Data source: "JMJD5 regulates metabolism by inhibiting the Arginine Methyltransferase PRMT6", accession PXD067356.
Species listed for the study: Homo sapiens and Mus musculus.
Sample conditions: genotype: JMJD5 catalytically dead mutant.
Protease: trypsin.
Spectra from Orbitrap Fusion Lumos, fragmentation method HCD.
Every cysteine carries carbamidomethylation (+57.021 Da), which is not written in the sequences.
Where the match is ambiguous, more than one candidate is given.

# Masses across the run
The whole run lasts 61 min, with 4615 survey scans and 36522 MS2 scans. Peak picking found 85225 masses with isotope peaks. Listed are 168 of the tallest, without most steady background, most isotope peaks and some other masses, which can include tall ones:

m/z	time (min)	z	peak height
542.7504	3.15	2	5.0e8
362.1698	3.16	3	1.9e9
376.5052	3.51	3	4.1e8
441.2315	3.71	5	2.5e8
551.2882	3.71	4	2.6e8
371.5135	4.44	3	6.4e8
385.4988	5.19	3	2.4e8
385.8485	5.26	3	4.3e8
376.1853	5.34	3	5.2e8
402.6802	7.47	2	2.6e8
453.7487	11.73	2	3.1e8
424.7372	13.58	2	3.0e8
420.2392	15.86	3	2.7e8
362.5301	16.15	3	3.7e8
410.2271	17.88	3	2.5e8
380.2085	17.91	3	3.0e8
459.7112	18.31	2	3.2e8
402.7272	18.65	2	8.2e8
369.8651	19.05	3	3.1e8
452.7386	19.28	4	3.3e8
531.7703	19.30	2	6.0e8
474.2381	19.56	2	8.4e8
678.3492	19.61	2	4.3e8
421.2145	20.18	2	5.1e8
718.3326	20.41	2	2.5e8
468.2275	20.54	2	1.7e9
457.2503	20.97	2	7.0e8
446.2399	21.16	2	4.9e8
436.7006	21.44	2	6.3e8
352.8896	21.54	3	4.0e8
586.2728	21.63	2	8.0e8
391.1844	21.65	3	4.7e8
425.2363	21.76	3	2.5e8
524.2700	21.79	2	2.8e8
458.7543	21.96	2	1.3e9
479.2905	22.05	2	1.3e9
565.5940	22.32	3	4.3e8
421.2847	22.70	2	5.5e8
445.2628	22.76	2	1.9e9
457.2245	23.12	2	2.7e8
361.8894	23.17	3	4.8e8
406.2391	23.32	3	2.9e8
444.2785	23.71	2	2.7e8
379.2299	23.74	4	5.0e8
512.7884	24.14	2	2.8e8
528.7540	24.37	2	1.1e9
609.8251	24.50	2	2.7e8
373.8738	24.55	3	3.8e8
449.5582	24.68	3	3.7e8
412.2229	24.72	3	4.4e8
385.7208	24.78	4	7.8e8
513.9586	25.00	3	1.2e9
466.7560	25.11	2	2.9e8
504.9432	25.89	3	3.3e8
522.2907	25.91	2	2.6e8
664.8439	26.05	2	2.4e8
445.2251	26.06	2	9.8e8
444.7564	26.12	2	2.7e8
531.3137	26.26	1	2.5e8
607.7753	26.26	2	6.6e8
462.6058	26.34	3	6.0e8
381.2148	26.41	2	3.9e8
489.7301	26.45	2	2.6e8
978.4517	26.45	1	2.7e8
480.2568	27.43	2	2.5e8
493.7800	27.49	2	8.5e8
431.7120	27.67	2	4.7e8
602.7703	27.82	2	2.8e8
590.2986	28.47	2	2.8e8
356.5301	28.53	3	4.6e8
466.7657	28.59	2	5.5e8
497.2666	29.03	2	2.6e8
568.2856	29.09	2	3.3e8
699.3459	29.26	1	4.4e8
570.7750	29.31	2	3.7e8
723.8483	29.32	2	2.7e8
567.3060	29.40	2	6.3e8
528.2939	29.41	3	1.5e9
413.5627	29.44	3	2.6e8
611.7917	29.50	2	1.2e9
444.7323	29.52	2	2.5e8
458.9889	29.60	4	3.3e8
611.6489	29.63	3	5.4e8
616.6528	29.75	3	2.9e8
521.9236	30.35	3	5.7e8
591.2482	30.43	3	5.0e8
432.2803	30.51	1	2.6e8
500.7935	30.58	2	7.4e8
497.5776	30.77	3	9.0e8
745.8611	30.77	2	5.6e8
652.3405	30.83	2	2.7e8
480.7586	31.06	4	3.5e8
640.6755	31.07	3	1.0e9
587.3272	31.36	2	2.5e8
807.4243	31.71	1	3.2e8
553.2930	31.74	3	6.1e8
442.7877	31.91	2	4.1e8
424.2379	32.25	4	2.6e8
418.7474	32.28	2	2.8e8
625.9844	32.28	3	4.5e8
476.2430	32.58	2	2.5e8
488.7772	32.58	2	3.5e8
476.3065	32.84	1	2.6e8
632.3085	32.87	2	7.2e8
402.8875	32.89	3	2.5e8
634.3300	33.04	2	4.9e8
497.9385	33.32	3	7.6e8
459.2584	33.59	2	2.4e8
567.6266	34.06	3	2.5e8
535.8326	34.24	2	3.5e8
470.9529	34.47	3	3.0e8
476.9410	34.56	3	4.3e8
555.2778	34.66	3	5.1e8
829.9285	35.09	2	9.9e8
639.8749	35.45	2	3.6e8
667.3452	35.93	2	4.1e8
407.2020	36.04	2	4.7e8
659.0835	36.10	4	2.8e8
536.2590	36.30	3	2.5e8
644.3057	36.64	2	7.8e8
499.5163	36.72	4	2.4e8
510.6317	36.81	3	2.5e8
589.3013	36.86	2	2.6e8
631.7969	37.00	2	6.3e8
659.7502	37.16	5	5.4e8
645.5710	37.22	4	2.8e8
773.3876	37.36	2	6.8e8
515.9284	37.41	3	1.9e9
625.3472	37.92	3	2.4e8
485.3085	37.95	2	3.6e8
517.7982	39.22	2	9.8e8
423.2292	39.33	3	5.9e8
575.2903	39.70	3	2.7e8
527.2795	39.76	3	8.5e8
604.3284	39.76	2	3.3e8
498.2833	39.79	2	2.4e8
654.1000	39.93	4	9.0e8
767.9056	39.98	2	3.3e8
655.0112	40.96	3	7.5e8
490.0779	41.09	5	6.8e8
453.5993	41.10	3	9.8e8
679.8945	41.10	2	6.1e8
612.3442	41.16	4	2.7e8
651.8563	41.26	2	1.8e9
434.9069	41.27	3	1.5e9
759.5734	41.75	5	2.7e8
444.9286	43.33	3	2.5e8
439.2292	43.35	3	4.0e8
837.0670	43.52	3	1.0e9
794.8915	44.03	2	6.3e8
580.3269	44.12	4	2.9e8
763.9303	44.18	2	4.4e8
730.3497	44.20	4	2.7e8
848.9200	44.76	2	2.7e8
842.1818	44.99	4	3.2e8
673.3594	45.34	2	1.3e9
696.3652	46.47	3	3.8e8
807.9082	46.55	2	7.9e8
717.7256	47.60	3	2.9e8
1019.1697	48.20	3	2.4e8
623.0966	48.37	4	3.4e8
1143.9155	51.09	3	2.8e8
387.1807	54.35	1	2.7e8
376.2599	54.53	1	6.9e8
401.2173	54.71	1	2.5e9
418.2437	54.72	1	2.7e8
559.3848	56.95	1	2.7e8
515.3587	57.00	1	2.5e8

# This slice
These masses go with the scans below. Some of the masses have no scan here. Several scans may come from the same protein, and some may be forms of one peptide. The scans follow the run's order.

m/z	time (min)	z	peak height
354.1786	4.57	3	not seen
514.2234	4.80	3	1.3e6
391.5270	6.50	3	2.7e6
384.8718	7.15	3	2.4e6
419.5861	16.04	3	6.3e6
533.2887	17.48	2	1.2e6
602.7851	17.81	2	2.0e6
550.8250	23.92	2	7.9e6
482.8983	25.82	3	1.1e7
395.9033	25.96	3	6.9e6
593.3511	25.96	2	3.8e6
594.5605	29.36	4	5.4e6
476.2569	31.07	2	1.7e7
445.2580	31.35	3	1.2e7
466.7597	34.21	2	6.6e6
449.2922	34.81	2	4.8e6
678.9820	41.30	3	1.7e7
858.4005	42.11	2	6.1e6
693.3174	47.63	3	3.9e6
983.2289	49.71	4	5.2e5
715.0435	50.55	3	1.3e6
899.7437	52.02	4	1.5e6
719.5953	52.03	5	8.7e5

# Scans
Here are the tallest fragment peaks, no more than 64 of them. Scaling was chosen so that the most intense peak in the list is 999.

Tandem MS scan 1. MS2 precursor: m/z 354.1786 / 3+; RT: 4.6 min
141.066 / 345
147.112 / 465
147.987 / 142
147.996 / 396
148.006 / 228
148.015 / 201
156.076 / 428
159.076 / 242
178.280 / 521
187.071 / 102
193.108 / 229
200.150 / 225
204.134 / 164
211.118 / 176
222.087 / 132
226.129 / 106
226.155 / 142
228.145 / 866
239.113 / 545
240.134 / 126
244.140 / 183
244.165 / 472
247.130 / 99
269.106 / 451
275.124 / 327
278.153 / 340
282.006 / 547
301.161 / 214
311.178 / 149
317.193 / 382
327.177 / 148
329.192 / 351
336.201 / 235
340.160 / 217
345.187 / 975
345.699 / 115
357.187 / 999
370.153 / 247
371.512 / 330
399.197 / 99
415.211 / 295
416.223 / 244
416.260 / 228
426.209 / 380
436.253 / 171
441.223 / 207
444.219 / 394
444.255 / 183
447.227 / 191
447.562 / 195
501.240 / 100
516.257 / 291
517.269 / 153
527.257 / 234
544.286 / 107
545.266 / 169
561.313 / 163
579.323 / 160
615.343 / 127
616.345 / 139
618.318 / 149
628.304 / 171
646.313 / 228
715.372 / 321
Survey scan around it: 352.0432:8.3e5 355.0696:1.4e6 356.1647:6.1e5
ID: RAESTTHMK
Probability: 99%
Not ruled out: none in contention
From: a variant or close relative of Chromodomain-helicase-DNA-binding protein 9 (CHD9, Q3L8U1)
Fragment assignments:
y1+: 147.112
y2+: 278.153
y3+: 415.211
y4+: 516.257
b2+: 228.145
b3+: 357.187
b4+: 444.219
b5+: 545.266
b6+: 646.313
b2-NH3+: 211.118
b3-NH3+: 340.160
b4-H2O+: 426.209
b5-H2O+: 527.257
b6-H2O+: 628.304
a2+: 200.150
a3+: 329.192
a4+: 416.223
a5+: 517.269
a6+: 618.318
int(THM): 370.153

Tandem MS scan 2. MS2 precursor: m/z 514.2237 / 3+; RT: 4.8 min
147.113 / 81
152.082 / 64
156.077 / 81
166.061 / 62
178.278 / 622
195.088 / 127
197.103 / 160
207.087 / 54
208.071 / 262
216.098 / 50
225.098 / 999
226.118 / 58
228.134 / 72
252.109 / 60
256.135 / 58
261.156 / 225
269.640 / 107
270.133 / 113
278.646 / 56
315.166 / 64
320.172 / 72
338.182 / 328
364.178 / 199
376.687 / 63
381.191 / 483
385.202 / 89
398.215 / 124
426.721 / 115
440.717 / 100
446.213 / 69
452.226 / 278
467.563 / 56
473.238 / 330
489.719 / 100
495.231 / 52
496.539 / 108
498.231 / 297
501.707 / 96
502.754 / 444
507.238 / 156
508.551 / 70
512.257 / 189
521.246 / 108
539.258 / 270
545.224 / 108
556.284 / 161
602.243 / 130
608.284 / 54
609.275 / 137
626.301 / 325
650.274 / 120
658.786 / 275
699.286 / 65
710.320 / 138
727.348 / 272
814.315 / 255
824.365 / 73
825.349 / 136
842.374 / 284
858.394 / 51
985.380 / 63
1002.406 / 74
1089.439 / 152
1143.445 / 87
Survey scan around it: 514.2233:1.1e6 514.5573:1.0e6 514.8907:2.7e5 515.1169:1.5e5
ID: SHLNSCDTNNHNK
Probability: 99%
Not ruled out: none in contention
From: Homeodomain-interacting protein kinase 3 (HIPK3, Q9H422)
Fragment assignments:
y1+: 147.113
y2+: 261.156
y3+: 398.215
y4+: 512.257
y5+: 626.301
y6+: 727.348
y6++: 364.178
y7+: 842.374
y8+: 1002.406
y8++: 501.707
y9+: 1089.439
y9++: 545.224
y10++: 602.243
y11++: 658.786
b2+: 225.098
b3+: 338.182
b4+: 452.226
b5+: 539.258
b5++: 270.133
b6+: 699.286
b7+: 814.315
b10+: 1143.445
y3-NH3+: 381.191
y4-NH3+: 495.231
y5-NH3+: 609.275
y6-NH3+: 710.320
y7-H2O+: 824.365
y7-NH3+: 825.349
y8-NH3+: 985.380
y11-NH3++: 650.274
b2-H2O+: 207.087
b3-H2O+: 320.172
b5-H2O+: 521.246
a2+: 197.103
parent-NH3+++: 508.551
int(TN): 216.098
int(LN): 228.134
int(NH): 252.109
int(LNS): 315.166

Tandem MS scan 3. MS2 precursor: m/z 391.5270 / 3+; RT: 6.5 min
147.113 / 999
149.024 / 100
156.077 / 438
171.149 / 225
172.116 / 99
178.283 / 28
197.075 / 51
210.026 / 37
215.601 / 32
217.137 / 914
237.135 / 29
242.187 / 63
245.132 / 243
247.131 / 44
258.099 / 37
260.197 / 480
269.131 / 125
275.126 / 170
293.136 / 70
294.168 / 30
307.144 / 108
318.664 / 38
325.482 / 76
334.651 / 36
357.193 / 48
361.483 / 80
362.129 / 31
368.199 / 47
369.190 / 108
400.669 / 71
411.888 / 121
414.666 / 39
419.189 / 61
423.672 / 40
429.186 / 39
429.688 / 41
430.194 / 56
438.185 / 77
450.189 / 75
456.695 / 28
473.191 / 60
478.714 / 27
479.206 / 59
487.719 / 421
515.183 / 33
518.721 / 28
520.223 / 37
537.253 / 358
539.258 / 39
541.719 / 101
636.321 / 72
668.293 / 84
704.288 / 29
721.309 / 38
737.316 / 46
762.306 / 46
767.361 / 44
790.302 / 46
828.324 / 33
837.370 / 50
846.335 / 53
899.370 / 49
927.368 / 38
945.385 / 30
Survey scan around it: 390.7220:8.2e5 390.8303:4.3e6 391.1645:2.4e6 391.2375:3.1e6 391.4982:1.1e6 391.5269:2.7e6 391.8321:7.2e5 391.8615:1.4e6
ID: VVHRQDMCK
Probability: 99%
Not ruled out: none in contention
From: Uncharacterized protein C19orf47 (C19orf47, Q8N9M1) (or a close relative)
Fragment assignments:
y1+: 147.113
y2+: 307.144
y3+: 438.185
y6+: 837.370
y6++: 419.189
y7++: 487.719
y7+++: 325.482
y8++: 537.253
b6++: 368.199
y7-H2O++: 478.714
y7-NH3++: 479.206
a2+: 171.149

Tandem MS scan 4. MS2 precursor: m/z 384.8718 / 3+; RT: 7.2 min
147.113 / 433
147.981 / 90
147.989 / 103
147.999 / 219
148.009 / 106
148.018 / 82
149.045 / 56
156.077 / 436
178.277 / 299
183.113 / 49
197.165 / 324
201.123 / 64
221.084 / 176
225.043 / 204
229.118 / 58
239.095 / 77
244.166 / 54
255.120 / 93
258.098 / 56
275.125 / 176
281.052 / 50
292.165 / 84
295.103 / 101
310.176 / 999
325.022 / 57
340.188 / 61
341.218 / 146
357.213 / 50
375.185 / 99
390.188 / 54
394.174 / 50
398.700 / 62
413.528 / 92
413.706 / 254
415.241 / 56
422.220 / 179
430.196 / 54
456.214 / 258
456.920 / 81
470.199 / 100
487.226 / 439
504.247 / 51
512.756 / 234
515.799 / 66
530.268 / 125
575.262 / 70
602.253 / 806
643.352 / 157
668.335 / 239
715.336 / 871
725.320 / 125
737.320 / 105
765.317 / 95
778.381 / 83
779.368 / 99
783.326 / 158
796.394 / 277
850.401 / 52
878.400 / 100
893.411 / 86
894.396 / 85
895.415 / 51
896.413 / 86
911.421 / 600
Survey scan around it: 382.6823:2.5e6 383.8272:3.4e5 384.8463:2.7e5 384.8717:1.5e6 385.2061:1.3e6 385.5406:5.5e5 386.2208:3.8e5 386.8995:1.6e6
ID: KIDQSRDYK
Probability: 99%
Not ruled out: none in contention
From: Chromodomain-helicase-DNA-binding protein 9 (CHD9, Q3L8U1)
Fragment assignments:
y1+: 147.113
y2+: 310.176
y5+: 668.335
y6+: 796.394
y6++: 398.700
y7+: 911.421
y7++: 456.214
y8++: 512.756
b3+: 357.213
b7++: 422.220
y2-H2O+: 292.165
y6-H2O+: 778.381
y6-NH3+: 779.368
y6-NH3++: 390.188
y7-H2O+: 893.411
y7-NH3+: 894.396
y8-NH3++: 504.247
b3-NH3+: 340.188
b7-NH3++: 413.706
int(DQSR): 487.226

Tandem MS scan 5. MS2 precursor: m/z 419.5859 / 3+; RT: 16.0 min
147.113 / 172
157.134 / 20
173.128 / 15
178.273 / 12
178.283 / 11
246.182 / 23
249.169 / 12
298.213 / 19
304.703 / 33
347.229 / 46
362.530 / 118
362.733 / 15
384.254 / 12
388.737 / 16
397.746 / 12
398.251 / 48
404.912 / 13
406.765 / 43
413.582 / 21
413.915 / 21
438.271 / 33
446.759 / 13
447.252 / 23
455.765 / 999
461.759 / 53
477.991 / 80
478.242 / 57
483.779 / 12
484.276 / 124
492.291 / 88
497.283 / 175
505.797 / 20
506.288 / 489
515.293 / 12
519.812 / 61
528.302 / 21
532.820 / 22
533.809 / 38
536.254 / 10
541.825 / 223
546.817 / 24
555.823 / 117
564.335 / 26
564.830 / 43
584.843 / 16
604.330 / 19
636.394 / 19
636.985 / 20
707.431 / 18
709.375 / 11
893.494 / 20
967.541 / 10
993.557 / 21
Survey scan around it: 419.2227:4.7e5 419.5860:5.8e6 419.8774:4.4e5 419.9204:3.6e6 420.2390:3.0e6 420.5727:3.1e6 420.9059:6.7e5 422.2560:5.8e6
ID: AIRRGVAADTVK
Probability: 99%
Not ruled out: none in contention
From: IQ motif containing GTPase activating protein 3 (Iqgap3, F8VQ29, Mus musculus)
Fragment assignments:
y1+: 147.113
y2+: 246.182
y3+: 347.229
y6+: 604.330
b4++: 249.169
b7++: 362.733
b8++: 398.251
b9++: 455.765
b10++: 506.288
b11++: 555.823
y10-NH3++: 528.302
y11-NH3++: 584.843
b6-NH3+: 636.394
b7-NH3+: 707.431
b9-NH3+: 893.494
b9-H2O++: 446.759
b9-NH3++: 447.252
b10-H2O+: 993.557
b10-H2O++: 497.283
b11-H2O++: 546.817
a2+: 157.134
parent-H2O+++: 413.582
parent-NH3+++: 413.915

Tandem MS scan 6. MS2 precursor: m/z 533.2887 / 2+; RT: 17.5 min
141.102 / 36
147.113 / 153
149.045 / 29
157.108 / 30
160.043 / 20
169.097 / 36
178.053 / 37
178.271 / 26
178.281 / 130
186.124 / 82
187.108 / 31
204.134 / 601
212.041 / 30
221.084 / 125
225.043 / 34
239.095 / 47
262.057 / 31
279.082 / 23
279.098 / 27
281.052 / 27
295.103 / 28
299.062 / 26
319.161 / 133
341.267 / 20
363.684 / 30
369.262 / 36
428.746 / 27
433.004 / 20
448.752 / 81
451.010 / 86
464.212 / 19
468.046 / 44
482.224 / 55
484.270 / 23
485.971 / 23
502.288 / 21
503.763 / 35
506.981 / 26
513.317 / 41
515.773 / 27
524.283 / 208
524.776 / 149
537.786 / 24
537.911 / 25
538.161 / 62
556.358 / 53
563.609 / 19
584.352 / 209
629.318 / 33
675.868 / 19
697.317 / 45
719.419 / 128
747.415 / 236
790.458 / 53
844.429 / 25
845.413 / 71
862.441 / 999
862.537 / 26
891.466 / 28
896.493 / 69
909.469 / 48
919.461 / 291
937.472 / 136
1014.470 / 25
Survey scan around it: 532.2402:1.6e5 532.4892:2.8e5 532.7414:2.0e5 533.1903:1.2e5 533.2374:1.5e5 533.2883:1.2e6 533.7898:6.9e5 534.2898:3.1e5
ID: RIVSGAYDGK
Probability: 99%
Not ruled out: none in contention
From: F-box/WD repeat-containing protein 1A (BTRC, Q9Y297) (or a close relative)
Fragment assignments:
y1+: 147.113
y2+: 204.134
y3+: 319.161
y4+: 482.224
y7+: 697.317
y9+: 909.469
b3+: 369.262
b5+: 513.317
b6+: 584.352
b7+: 747.415
b8+: 862.441
b9+: 919.461
y2-H2O+: 186.124
y2-NH3+: 187.108
y4-H2O+: 464.212
b8-H2O+: 844.429
b8-NH3+: 845.413
a3+: 341.267
a6+: 556.358
a7+: 719.419
a9+: 891.466
parent-H2O++: 524.283
parent-NH3++: 524.776
int(YD): 279.098

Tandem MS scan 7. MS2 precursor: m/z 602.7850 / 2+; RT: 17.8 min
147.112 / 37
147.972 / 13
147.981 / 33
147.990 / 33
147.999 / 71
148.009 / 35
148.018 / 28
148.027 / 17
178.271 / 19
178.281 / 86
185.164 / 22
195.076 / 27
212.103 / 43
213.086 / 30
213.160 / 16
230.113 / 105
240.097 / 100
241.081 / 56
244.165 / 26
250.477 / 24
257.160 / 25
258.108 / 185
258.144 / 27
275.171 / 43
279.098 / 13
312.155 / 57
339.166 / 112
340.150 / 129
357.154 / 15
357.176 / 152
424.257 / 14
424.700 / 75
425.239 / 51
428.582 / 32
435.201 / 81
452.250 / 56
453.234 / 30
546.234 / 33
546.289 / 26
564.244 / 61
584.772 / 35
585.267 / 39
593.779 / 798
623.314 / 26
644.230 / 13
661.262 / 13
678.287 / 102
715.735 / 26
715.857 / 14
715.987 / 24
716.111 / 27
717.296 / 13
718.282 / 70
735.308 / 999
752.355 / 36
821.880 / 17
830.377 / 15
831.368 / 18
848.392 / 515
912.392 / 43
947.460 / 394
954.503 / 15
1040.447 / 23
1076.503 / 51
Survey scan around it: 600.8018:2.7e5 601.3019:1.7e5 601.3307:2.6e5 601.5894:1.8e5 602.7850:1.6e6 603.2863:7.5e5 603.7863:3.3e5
ID: QEVIGNECQK
Probability: 99%
Not ruled out: none in contention
From: Chromodomain-helicase-DNA-binding protein 9 (CHD9, Q3L8U1)
Fragment assignments:
y1+: 147.112
y2+: 275.171
y3+: 435.201
y4+: 564.244
y5+: 678.287
y6+: 735.308
y7+: 848.392
y7++: 424.700
y8+: 947.460
y9+: 1076.503
b2+: 258.108
b3+: 357.176
y2-H2O+: 257.160
y2-NH3+: 258.144
y4-H2O+: 546.234
y5-NH3+: 661.262
y6-H2O+: 717.296
y6-NH3+: 718.282
y7-H2O+: 830.377
y7-NH3+: 831.368
b2-H2O+: 240.097
b2-NH3+: 241.081
b3-H2O+: 339.166
b3-NH3+: 340.150
b4-H2O+: 452.250
b4-NH3+: 453.234
b6-H2O+: 623.314
b7-H2O+: 752.355
b8-H2O+: 912.392
b9-H2O+: 1040.447
a2+: 230.113
parent-H2O++: 593.779
int(VI-CO): 185.164
int(VI): 213.160

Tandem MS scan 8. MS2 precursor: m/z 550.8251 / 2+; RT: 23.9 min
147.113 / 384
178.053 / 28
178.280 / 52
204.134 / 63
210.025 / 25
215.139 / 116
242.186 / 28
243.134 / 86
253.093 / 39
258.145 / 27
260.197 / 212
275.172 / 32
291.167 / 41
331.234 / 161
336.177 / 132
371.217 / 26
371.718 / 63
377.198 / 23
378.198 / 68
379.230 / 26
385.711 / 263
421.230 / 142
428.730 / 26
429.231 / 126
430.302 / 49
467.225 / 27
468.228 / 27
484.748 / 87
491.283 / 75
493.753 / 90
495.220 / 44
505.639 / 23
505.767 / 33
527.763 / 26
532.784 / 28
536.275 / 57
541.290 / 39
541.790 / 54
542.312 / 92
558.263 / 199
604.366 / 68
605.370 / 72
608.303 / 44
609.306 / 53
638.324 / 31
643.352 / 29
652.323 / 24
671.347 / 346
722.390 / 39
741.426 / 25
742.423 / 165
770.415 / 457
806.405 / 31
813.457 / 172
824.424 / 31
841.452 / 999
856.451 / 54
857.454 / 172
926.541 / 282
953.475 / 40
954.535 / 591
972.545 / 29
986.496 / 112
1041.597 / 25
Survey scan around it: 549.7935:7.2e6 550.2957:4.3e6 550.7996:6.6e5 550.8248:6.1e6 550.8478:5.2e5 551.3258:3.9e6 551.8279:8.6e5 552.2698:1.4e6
ID: RGTNEIVAIK
Probability: 99%
Not ruled out: none in contention
From: Homeodomain-interacting protein kinase 3 (HIPK3, Q9H422) (or a close relative)
Fragment assignments:
y1+: 147.113
y2+: 260.197
y3+: 331.234
y4+: 430.302
b5+: 558.263
b6+: 671.347
b6++: 336.177
b7+: 770.415
b7++: 385.711
b8+: 841.452
b8++: 421.230
b9+: 954.535
y2-H2O+: 242.186
b7-NH3++: 377.198
b8-NH3+: 824.424
a6+: 643.352
a7+: 742.423
a8+: 813.457
a9+: 926.541
parent-NH3++: 542.312
int(EI-CO): 215.139
int(EI): 243.134

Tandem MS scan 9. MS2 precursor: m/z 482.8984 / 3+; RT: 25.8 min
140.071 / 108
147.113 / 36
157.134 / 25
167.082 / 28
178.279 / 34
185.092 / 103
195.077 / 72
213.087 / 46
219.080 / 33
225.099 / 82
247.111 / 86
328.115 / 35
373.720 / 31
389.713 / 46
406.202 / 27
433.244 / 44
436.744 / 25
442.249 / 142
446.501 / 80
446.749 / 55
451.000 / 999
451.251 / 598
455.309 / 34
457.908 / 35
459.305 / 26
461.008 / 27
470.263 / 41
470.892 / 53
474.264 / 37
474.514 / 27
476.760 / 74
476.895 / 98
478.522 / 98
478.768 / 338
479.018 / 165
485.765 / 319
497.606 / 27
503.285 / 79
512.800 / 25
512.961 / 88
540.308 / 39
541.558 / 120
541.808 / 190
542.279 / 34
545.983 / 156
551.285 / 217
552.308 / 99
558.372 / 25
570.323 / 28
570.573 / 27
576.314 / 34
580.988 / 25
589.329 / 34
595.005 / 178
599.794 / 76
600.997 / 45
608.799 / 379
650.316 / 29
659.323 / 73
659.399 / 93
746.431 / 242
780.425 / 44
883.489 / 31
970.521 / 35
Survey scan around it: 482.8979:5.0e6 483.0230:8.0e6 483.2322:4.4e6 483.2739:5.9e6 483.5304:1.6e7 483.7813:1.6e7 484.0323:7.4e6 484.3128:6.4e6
ID: ETDMSHSGWRLK
Probability: 99%
Not ruled out: none in contention
From: Homeodomain-interacting protein kinase 3 (HIPK3, Q9H422)
Fragment assignments:
y1+: 147.113
y5+: 659.399
y6+: 746.431
y6++: 373.720
y7+: 883.489
y7++: 442.249
y8+: 970.521
y8++: 485.765
y9++: 551.285
y10++: 608.799
y10+++: 406.202
y11++: 659.323
y7-H2O++: 433.244
y8-H2O++: 476.760
y9-H2O++: 542.279
y10-H2O++: 599.794
y11-H2O++: 650.316
b2-H2O+: 213.087
b3-H2O+: 328.115
parent-H2O+++: 476.895

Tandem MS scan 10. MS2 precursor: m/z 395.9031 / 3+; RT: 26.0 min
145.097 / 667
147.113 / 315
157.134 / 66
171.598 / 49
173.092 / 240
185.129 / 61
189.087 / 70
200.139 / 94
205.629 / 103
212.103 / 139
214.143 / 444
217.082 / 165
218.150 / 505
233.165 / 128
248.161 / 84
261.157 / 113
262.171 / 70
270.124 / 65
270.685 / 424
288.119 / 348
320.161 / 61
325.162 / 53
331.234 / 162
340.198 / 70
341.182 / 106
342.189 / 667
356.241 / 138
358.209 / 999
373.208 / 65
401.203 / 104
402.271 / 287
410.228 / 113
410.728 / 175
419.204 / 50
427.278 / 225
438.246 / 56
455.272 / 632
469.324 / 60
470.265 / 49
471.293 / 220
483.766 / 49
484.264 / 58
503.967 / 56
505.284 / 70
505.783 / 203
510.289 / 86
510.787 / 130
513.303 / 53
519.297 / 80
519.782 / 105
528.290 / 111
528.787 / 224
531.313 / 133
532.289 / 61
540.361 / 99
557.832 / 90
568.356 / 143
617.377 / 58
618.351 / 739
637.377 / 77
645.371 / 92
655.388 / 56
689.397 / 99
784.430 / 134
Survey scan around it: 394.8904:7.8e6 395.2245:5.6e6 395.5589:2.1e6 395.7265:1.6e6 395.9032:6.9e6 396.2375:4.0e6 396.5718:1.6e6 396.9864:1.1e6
ID: ANRIISEAIAK
Probability: 99%
Not ruled out: none in contention
From: Chromodomain-helicase-DNA-binding protein 9 (CHD9, Q3L8U1)
Fragment assignments:
y1+: 147.113
y2+: 218.150
y3+: 331.234
y4+: 402.271
y5+: 531.313
y6+: 618.351
y10++: 557.832
b3+: 342.189
b3++: 171.598
b4+: 455.272
b5+: 568.356
b6+: 655.388
b7+: 784.430
y2-H2O+: 200.139
y5-H2O+: 513.303
b3-NH3+: 325.162
b4-NH3+: 438.246
b6-H2O+: 637.377
a4+: 427.278
a5+: 540.361
int(SEA): 288.119
int(ISEA): 401.203

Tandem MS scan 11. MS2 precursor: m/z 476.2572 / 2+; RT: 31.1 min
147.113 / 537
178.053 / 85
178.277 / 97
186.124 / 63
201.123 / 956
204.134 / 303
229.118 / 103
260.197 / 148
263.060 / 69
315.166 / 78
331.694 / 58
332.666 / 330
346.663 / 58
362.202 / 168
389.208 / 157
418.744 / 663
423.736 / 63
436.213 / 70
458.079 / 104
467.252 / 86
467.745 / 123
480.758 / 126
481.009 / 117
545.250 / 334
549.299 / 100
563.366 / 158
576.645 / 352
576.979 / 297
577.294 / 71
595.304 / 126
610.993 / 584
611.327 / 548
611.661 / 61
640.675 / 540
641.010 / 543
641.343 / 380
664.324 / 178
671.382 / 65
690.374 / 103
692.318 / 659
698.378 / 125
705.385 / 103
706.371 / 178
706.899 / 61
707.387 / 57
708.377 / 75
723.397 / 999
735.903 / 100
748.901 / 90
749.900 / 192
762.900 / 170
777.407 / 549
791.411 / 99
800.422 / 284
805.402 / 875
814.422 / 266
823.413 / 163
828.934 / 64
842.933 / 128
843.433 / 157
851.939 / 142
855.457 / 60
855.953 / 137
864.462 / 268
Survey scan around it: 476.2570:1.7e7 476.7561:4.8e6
ID: DLCRFLK
Probability: 99%
Not ruled out: none in contention
From: Chromodomain-helicase-DNA-binding protein 9 (CHD9, Q3L8U1)
Fragment assignments:
y1+: 147.113
y2+: 260.197
y4+: 563.366
y5+: 723.397
y5++: 362.202
y6++: 418.744
b2+: 229.118
b4+: 545.250
b5+: 692.318
b5++: 346.663
b6+: 805.402
y5-NH3+: 706.371
a2+: 201.123
a5+: 664.324
a6+: 777.407
parent-H2O++: 467.252
parent-NH3++: 467.745
int(LCRF): 577.294

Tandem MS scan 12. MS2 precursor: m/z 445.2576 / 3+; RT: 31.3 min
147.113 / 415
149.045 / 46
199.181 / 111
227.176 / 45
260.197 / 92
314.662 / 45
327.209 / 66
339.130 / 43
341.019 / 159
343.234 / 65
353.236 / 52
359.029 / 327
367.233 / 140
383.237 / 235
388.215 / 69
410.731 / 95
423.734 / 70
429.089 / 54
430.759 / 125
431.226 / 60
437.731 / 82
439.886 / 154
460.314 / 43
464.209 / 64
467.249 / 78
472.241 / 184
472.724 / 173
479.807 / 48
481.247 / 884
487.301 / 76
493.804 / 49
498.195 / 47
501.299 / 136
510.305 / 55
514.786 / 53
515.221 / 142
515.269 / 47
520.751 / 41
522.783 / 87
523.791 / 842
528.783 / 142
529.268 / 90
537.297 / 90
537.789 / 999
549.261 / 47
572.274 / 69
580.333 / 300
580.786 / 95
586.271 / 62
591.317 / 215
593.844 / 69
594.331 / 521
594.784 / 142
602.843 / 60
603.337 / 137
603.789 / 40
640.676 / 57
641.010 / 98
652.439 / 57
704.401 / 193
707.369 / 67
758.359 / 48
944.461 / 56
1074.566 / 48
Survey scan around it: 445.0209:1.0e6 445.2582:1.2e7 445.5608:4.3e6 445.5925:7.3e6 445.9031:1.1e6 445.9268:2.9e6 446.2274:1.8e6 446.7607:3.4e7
ID: ADRREFVSLLK
Probability: 99%
Not ruled out: none in contention
From: Homeodomain-interacting protein kinase 3 (HIPK3, Q9H422)
Fragment assignments:
y1+: 147.113
y2+: 260.197
y4+: 460.314
y9+++: 383.237
b5++: 314.662
b7++: 437.731
b8++: 481.247
b9+: 1074.566
b9++: 537.789
b10++: 594.331
y8-H2O++: 487.301
b6-NH3+: 758.359
b8-NH3+: 944.461
b8-H2O++: 472.241
b9-H2O++: 528.783
int(LL-CO): 199.181
int(LL): 227.176

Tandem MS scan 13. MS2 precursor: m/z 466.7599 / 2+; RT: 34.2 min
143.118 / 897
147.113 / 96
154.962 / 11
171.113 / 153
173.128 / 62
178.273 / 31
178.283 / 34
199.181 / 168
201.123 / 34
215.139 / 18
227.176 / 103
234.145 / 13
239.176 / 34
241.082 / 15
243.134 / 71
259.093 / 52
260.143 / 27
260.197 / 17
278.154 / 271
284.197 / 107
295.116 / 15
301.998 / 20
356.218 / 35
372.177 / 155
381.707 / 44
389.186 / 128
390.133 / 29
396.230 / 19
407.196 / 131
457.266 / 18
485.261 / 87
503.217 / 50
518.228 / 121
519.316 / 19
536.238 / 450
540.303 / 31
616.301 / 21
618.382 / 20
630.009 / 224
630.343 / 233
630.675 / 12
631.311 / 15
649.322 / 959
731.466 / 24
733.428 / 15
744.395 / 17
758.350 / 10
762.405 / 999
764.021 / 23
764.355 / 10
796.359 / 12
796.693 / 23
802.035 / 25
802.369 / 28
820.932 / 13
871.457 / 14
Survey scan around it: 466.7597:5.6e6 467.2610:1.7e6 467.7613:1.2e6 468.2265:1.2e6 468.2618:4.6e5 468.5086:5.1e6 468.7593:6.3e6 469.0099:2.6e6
ID: GIILEEMK
Probability: 99%
Not ruled out: none in contention
From: Chromodomain-helicase-DNA-binding protein 9 (CHD9, Q3L8U1)
Fragment assignments:
y1+: 147.113
y2+: 278.154
y3+: 407.196
y4+: 536.238
y5+: 649.322
y6+: 762.405
y6++: 381.707
b2+: 171.113
b3+: 284.197
y2-H2O+: 260.143
y3-H2O+: 389.186
y4-H2O+: 518.228
y5-H2O+: 631.311
y6-H2O+: 744.395
a2+: 143.118
int(II-CO): 199.181
int(LE-CO): 215.139
int(II): 227.176
int(EE-H2O): 241.082
int(LE): 243.134
int(EE): 259.093
int(ILE): 356.218
int(LEE): 372.177
int(EEM): 390.133
int(ILEE): 485.261
int(LEEM): 503.217

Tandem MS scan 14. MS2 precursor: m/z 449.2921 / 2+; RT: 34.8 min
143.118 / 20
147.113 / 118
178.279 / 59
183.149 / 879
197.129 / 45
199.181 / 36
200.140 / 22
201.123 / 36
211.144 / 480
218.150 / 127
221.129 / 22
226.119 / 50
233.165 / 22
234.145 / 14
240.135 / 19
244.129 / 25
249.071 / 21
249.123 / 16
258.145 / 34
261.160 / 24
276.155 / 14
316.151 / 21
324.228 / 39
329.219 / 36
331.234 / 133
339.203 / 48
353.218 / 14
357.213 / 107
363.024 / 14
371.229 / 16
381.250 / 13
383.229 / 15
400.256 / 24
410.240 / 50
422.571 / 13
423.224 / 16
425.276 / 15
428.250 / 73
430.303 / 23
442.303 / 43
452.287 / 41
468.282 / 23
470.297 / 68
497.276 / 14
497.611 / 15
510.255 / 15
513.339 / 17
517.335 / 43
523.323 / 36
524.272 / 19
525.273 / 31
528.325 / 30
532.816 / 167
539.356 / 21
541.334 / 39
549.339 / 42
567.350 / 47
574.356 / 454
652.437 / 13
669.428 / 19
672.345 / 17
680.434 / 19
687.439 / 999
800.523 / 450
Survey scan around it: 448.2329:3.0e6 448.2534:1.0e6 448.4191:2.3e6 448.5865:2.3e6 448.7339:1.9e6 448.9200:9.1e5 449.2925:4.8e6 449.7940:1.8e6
ID: PLIGTVVAK
Probability: 85%
Not ruled out: none in contention
Fragment assignments:
y1+: 147.113
y2+: 218.150
y5+: 517.335
y6+: 574.356
y7+: 687.439
y8+: 800.523
b2+: 211.144
b3+: 324.228
b4+: 381.250
b7+: 680.434
y2-H2O+: 200.140
y2-NH3+: 201.123
y7-H2O+: 669.428
a2+: 183.149
a7+: 652.437
int(GTV-H2O): 240.135
int(GTV): 258.145
int(GTVV): 357.213
int(IGTV): 371.229

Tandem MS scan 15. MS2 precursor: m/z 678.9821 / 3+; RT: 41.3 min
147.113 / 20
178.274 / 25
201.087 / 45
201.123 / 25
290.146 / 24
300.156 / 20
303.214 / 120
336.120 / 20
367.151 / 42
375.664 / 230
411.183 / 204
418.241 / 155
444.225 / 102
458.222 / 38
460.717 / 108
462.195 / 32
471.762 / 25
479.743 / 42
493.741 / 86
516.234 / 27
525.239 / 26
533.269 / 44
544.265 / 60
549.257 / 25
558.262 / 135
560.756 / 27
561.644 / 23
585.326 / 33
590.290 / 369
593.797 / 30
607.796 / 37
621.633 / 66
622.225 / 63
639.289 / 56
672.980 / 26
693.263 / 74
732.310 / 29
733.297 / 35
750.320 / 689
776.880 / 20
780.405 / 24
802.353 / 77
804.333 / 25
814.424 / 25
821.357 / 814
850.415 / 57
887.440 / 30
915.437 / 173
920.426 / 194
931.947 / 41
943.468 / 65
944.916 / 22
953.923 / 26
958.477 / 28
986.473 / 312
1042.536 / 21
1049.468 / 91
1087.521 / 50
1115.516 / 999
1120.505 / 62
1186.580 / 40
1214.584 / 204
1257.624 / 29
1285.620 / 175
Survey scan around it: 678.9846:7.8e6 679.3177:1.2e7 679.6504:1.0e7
ID: GDYFRYLAEVACGDDRK
Probability: 99%
Not ruled out: none in contention
From: 14-3-3 protein theta (YWHAQ, P27348)
Fragment assignments:
y1+: 147.113
y2+: 303.214
y3+: 418.241
y4+: 533.269
y5+: 590.290
y6+: 750.320
y6++: 375.664
y7+: 821.357
y7++: 411.183
y8+: 920.426
y8++: 460.717
y9+: 1049.468
y9++: 525.239
y10+: 1120.505
y10++: 560.756
y13++: 776.880
y14++: 850.415
y15++: 931.947
y15+++: 621.633
b3+: 336.120
b5+: 639.289
b6+: 802.353
b7+: 915.437
b7++: 458.222
b8+: 986.473
b8++: 493.741
b9+: 1115.516
b9++: 558.262
b10+: 1214.584
b10++: 607.796
b11+: 1285.620
b16++: 944.916
y6-H2O+: 732.310
y6-NH3+: 733.297
y6-NH3++: 367.151
y7-NH3+: 804.333
b9-H2O++: 549.257
a7+: 887.440
a8+: 958.477
a9+: 1087.521
a11+: 1257.624
parent-H2O+++: 672.980
int(AE): 201.087
int(AEV): 300.156

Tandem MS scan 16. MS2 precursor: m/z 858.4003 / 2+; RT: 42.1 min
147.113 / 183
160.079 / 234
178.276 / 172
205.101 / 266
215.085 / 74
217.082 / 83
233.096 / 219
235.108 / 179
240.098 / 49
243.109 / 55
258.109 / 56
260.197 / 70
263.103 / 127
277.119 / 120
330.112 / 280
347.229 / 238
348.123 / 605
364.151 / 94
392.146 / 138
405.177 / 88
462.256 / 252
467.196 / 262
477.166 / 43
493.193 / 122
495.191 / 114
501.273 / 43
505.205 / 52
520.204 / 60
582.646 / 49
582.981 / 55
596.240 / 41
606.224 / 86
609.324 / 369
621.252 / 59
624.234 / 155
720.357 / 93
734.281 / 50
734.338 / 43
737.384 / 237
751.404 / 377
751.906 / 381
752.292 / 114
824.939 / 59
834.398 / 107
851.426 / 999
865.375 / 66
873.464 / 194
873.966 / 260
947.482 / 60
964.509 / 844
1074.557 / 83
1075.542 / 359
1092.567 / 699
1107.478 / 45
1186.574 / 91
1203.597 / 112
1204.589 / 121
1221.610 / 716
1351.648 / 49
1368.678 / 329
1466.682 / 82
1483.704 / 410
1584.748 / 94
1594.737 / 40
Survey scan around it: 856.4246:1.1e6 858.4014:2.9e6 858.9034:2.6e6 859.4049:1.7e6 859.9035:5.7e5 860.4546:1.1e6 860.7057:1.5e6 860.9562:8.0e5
ID: MTDFEQLNQFDSIK
Probability: 99%
Not ruled out: none in contention
From: Chromodomain-helicase-DNA-binding protein 9 (CHD9, Q3L8U1)
Fragment assignments:
y1+: 147.113
y2+: 260.197
y3+: 347.229
y4+: 462.256
y5+: 609.324
y6+: 737.384
y7+: 851.426
y8+: 964.509
y9+: 1092.567
y10+: 1221.610
y11+: 1368.678
y12+: 1483.704
y13+: 1584.748
b2+: 233.096
b3+: 348.123
b4+: 495.191
b5+: 624.234
b6+: 752.292
b7+: 865.375
b9+: 1107.478
y6-NH3+: 720.357
y7-NH3+: 834.398
y8-NH3+: 947.482
y9-H2O+: 1074.557
y9-NH3+: 1075.542
y10-H2O+: 1203.597
y10-NH3+: 1204.589
y11-NH3+: 1351.648
y12-NH3+: 1466.682
b2-H2O+: 215.085
b3-H2O+: 330.112
b5-H2O+: 606.224
b6-H2O+: 734.281
a2+: 205.101
a4+: 467.196
a5+: 596.240
int(TD): 217.082
int(DF-CO): 235.108
int(EQ-H2O): 240.098
int(NQ): 243.109
int(EQ): 258.109
int(DF): 263.103
int(FE): 277.119
int(TDF): 364.151
int(DFE): 392.146
int(FEQ): 405.177
int(TDFE): 493.193
int(NQFD): 505.205
int(DFEQ): 520.204

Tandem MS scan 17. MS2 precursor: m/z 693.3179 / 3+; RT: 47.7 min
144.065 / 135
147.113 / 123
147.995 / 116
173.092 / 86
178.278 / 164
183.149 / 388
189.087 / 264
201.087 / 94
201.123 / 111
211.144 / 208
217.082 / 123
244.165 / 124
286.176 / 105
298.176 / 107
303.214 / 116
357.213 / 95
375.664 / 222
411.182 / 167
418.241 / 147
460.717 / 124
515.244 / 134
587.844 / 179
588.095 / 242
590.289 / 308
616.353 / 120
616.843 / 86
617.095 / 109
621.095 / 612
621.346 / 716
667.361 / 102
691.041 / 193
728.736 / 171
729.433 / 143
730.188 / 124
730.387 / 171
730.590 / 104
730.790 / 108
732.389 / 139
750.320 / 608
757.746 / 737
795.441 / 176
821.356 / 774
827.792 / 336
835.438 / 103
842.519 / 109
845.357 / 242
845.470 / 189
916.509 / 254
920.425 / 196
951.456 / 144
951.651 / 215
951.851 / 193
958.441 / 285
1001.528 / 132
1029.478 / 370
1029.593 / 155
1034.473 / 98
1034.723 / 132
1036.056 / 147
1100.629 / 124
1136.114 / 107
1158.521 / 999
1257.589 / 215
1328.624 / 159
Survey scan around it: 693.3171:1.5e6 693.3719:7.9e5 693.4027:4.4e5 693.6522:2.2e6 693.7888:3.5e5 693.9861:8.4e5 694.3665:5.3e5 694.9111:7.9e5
ID: [Carbamyl]-GDYFRYLAEVACGDDRK
Probability: 45%
Not ruled out: none in contention
From: 14-3-3 protein theta (YWHAQ, P27348), if the peptide is right
Fragment assignments:
y1+: 147.113
y2+: 303.214
y3+: 418.241
y5+: 590.289
y6+: 750.320
y6++: 375.664
y7+: 821.356
y7++: 411.182
y8+: 920.425
y8++: 460.717
b6+: 845.357
b7+: 958.441
b8+: 1029.478
b8++: 515.244
b9+: 1158.521
b10+: 1257.589
b11+: 1328.624

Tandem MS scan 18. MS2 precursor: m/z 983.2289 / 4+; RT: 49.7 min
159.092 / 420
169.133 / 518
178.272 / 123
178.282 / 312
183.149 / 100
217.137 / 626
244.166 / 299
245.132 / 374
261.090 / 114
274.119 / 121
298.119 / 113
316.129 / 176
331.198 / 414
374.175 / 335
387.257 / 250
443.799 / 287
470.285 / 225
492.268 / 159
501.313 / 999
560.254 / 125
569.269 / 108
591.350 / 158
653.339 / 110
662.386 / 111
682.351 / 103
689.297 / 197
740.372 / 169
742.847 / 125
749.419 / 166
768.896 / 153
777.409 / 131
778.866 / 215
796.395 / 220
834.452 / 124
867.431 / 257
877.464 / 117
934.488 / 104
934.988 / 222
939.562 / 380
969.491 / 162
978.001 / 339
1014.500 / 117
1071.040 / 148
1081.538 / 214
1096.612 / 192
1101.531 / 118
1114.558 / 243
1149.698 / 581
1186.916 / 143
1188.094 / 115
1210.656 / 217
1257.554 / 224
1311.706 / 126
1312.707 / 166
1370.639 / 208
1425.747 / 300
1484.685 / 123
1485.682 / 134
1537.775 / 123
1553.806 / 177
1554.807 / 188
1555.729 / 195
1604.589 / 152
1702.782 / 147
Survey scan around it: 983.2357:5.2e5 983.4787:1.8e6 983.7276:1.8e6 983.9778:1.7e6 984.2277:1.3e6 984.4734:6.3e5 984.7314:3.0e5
ID: LMEWEPGREEINAFSWSNSLQNTNIPHSAFISPK
Probability: 99%
Not ruled out: none in contention
From: Homeodomain-interacting protein kinase 3 (HIPK3, Q9H422)
Fragment assignments:
y2+: 244.166
y3+: 331.198
y5+: 591.350
y6+: 662.386
y7+: 749.419
y9++: 492.268
y10+: 1096.612
y11+: 1210.656
y12+: 1311.706
y13+: 1425.747
y14+: 1553.806
y14++: 777.409
y16++: 877.464
y17++: 934.488
y18++: 978.001
y19++: 1071.040
y20++: 1114.558
y21++: 1188.094
b2+: 245.132
b3+: 374.175
b4+: 560.254
b5+: 689.297
b10+: 1257.554
b11+: 1370.639
b12+: 1484.685
b12++: 742.847
b13+: 1555.729
b14+: 1702.782
y14-NH3++: 768.896
y18-NH3++: 969.491
a2+: 217.137
int(ME): 261.090
int(SW): 274.119
int(EW-H2O): 298.119
int(EW): 316.129
int(PGREE): 569.269
int(PHSAFI): 653.339
int(PGREEI): 682.351
imm W: 159.092
y17++ 13C: 934.988
y12+ 13C: 1312.707
b12+ 13C: 1485.682
y14+ 13C: 1554.807

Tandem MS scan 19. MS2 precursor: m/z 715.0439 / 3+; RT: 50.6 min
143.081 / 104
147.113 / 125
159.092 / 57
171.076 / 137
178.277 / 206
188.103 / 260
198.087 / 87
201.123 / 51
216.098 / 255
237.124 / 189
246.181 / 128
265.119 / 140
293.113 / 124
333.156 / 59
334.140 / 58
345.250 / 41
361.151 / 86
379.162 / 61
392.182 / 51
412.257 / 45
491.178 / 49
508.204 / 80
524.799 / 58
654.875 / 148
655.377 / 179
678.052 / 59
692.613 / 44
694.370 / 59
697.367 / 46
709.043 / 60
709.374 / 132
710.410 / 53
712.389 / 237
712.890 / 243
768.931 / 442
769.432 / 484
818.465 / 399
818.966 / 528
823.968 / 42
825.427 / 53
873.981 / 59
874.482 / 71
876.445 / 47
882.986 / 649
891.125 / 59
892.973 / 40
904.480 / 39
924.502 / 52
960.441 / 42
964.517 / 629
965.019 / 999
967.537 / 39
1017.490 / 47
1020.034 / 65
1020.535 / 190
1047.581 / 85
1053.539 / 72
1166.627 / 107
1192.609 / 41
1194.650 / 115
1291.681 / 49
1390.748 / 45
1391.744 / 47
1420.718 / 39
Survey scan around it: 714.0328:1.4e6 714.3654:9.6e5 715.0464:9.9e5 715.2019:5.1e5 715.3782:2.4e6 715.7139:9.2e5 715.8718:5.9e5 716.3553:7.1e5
ID: NTYEVLDFLGRGTFGQVVK
Probability: 99%
Not ruled out: none in contention
From: Homeodomain-interacting protein kinase 3 (HIPK3, Q9H422)
Fragment assignments:
y1+: 147.113
y2+: 246.181
y3+: 345.250
y10++: 524.799
y12++: 654.875
y13++: 712.389
y14++: 768.931
y15++: 818.465
y16++: 882.986
y17++: 964.517
b2+: 216.098
b3+: 379.162
b4+: 508.204
y16-H2O++: 873.981
b2-H2O+: 198.087
b3-H2O+: 361.151
b4-NH3+: 491.178
a2+: 188.103
parent-H2O+++: 709.043
parent-NH3+++: 709.374
int(TY-CO): 237.124
int(TY): 265.119
int(YE): 293.113
int(FGQ): 333.156
int(YEV): 392.182
y12++ 13C: 655.377
y13++ 13C: 712.890
y14++ 13C: 769.432
y15++ 13C: 818.966
y16-H2O++ 13C: 874.482
y17++ 13C: 965.019

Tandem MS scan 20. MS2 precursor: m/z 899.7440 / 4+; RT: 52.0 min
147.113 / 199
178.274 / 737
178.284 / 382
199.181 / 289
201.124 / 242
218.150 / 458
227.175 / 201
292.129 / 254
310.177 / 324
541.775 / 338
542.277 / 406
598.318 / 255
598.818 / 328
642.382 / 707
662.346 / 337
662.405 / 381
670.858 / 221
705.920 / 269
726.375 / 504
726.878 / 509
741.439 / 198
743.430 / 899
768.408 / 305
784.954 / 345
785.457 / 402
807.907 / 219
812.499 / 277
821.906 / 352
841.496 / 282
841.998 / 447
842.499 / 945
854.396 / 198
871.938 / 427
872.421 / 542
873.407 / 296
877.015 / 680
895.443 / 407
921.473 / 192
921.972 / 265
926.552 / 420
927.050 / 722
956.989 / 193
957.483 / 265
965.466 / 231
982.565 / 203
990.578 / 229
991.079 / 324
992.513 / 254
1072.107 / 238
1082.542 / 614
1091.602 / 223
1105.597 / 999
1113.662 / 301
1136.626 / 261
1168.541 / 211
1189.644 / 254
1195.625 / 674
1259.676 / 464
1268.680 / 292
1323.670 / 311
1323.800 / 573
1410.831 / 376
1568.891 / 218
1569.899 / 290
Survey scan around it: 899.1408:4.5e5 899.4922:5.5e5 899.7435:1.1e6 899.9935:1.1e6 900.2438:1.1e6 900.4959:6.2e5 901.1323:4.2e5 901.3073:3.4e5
ID: MAHSRTSTPLLQQYQVALSASPLTSLPRLLDAK isolated at M+2
Probability: 99%
Not ruled out: none in contention
From: Chromodomain-helicase-DNA-binding protein 9 (CHD9, Q3L8U1)
Fragment assignments:
y1+: 147.113
y2+: 218.150
y7+: 812.499
y10+: 1113.662
y12+: 1323.800
y12++: 662.405
y13+: 1410.831
y13++: 705.920
y14++: 741.439
y15+: 1568.891
y15++: 784.954
y16++: 841.496
y17++: 877.015
y18++: 926.552
y19++: 990.578
y20++: 1072.107
b10+: 1082.542
b10++: 541.775
b11+: 1195.625
b11++: 598.318
b12++: 662.346
b13++: 726.375
b14++: 807.907
b15++: 871.938
b16++: 921.473
b17++: 956.989
y2-NH3+: 201.124
b8-H2O+: 854.396
int(LL-CO): 199.181
int(LL): 227.175
int(QY): 292.129
b10++ 13C: 542.277
b11++ 13C: 598.818
b13++ 13C: 726.878
y15++ 13C: 785.457
y16++ 13C: 841.998
y16++ 13C2: 842.499
b16++ 13C: 921.972
y18++ 13C: 927.050
b17++ 13C: 957.483
y19++ 13C: 991.079
y15+ 13C: 1569.899

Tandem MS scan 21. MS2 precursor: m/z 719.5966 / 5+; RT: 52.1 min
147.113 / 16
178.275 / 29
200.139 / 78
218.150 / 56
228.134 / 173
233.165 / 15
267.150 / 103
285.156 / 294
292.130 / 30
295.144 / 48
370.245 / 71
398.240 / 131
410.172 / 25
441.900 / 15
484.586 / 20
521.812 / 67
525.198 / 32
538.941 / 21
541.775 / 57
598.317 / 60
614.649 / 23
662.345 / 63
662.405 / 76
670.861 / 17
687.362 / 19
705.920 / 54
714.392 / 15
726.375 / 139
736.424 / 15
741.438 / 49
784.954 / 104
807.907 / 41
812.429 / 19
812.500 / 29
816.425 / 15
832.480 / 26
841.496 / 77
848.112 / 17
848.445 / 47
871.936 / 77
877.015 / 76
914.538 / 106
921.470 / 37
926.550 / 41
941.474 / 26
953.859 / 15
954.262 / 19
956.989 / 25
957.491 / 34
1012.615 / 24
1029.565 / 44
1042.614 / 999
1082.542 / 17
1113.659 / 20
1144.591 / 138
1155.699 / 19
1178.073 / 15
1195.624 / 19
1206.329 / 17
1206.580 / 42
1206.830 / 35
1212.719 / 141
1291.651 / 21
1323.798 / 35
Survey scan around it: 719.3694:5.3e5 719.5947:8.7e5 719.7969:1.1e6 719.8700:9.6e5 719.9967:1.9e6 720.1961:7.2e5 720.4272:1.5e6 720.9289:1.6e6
ID: MAHSRTSTPLLQQYQVALSASPLTSLPRLLDAK
Probability: 99%
Not ruled out: none in contention
From: Chromodomain-helicase-DNA-binding protein 9 (CHD9, Q3L8U1)
Fragment assignments:
y1+: 147.113
y2+: 218.150
y7+: 812.500
y9+: 1012.615
y10+: 1113.659
y12+: 1323.798
y12++: 662.405
y13++: 705.920
y14++: 741.438
y15++: 784.954
y16++: 841.496
y17++: 877.015
y18++: 926.550
b10+: 1082.542
b10++: 541.775
b11+: 1195.624
b11++: 598.317
b12++: 662.345
b12+++: 441.900
b13++: 726.375
b13+++: 484.586
b14++: 807.907
b14+++: 538.941
b15++: 871.936
b16++: 921.470
b16+++: 614.649
b17++: 956.989
y2-H2O+: 200.139
y7-NH3++: 398.240
b17++ 13C: 957.491
Probably mixed in: FFDDPMLLELAK, charge 2, m/z 719.87; its peaks: b2+ 295.144, b3+ 410.172, b4+ 525.198, y8+ 914.538, y9+ 1029.565, y10+ 1144.591

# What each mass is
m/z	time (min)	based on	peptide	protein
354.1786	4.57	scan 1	RAESTTHMK	a variant or close relative of CHD9
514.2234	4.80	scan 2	SHLNSCDTNNHNK	HIPK3
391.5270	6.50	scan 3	VVHRQDMCK	C19orf47 (or a close relative)
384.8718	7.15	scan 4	KIDQSRDYK	CHD9
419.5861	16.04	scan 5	AIRRGVAADTVK	Iqgap3
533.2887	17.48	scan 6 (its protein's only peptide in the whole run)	RIVSGAYDGK	BTRC (or a close relative) (rests on one peptide)
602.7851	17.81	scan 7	QEVIGNECQK	CHD9
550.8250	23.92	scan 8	RGTNEIVAIK	HIPK3 (or a close relative)
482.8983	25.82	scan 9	ETDMSHSGWRLK	HIPK3
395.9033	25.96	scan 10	ANRIISEAIAK	CHD9
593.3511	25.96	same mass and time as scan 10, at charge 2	ANRIISEAIAK	CHD9
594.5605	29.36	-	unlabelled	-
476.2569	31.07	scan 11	DLCRFLK	CHD9
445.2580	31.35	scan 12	ADRREFVSLLK	HIPK3
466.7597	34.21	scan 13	GIILEEMK	CHD9
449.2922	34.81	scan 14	PLIGTVVAK	-
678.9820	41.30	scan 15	GDYFRYLAEVACGDDRK	YWHAQ
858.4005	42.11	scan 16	MTDFEQLNQFDSIK	CHD9
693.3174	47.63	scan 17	[Carbamyl]-GDYFRYLAEVACGDDRK (only a guess)	YWHAQ, if the peptide is right
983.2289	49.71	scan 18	LMEWEPGREEINAFSWSNSLQNTNIPHSAFISPK	HIPK3
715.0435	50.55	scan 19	NTYEVLDFLGRGTFGQVVK	HIPK3
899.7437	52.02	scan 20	MAHSRTSTPLLQQYQVALSASPLTSLPRLLDAK isolated at M+2	CHD9
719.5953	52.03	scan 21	MAHSRTSTPLLQQYQVALSASPLTSLPRLLDAK	CHD9

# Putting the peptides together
- Scans 1, 4, 7, 10, 11, 13, 16, 20 and 21: 8 peptides of Chromodomain-helicase-DNA-binding protein 9 (CHD9, Q3L8U1) or of its close relatives.
- Scans 2, 8, 9, 12, 18 and 19: 6 peptides of Homeodomain-interacting protein kinase 3 (HIPK3, Q9H422). These scans cover residues 195-213, 217-226, 436-447, 493-503, 551-563 and 775-808 of its 1215 residues. 1 of the peptides could also come from a close relative.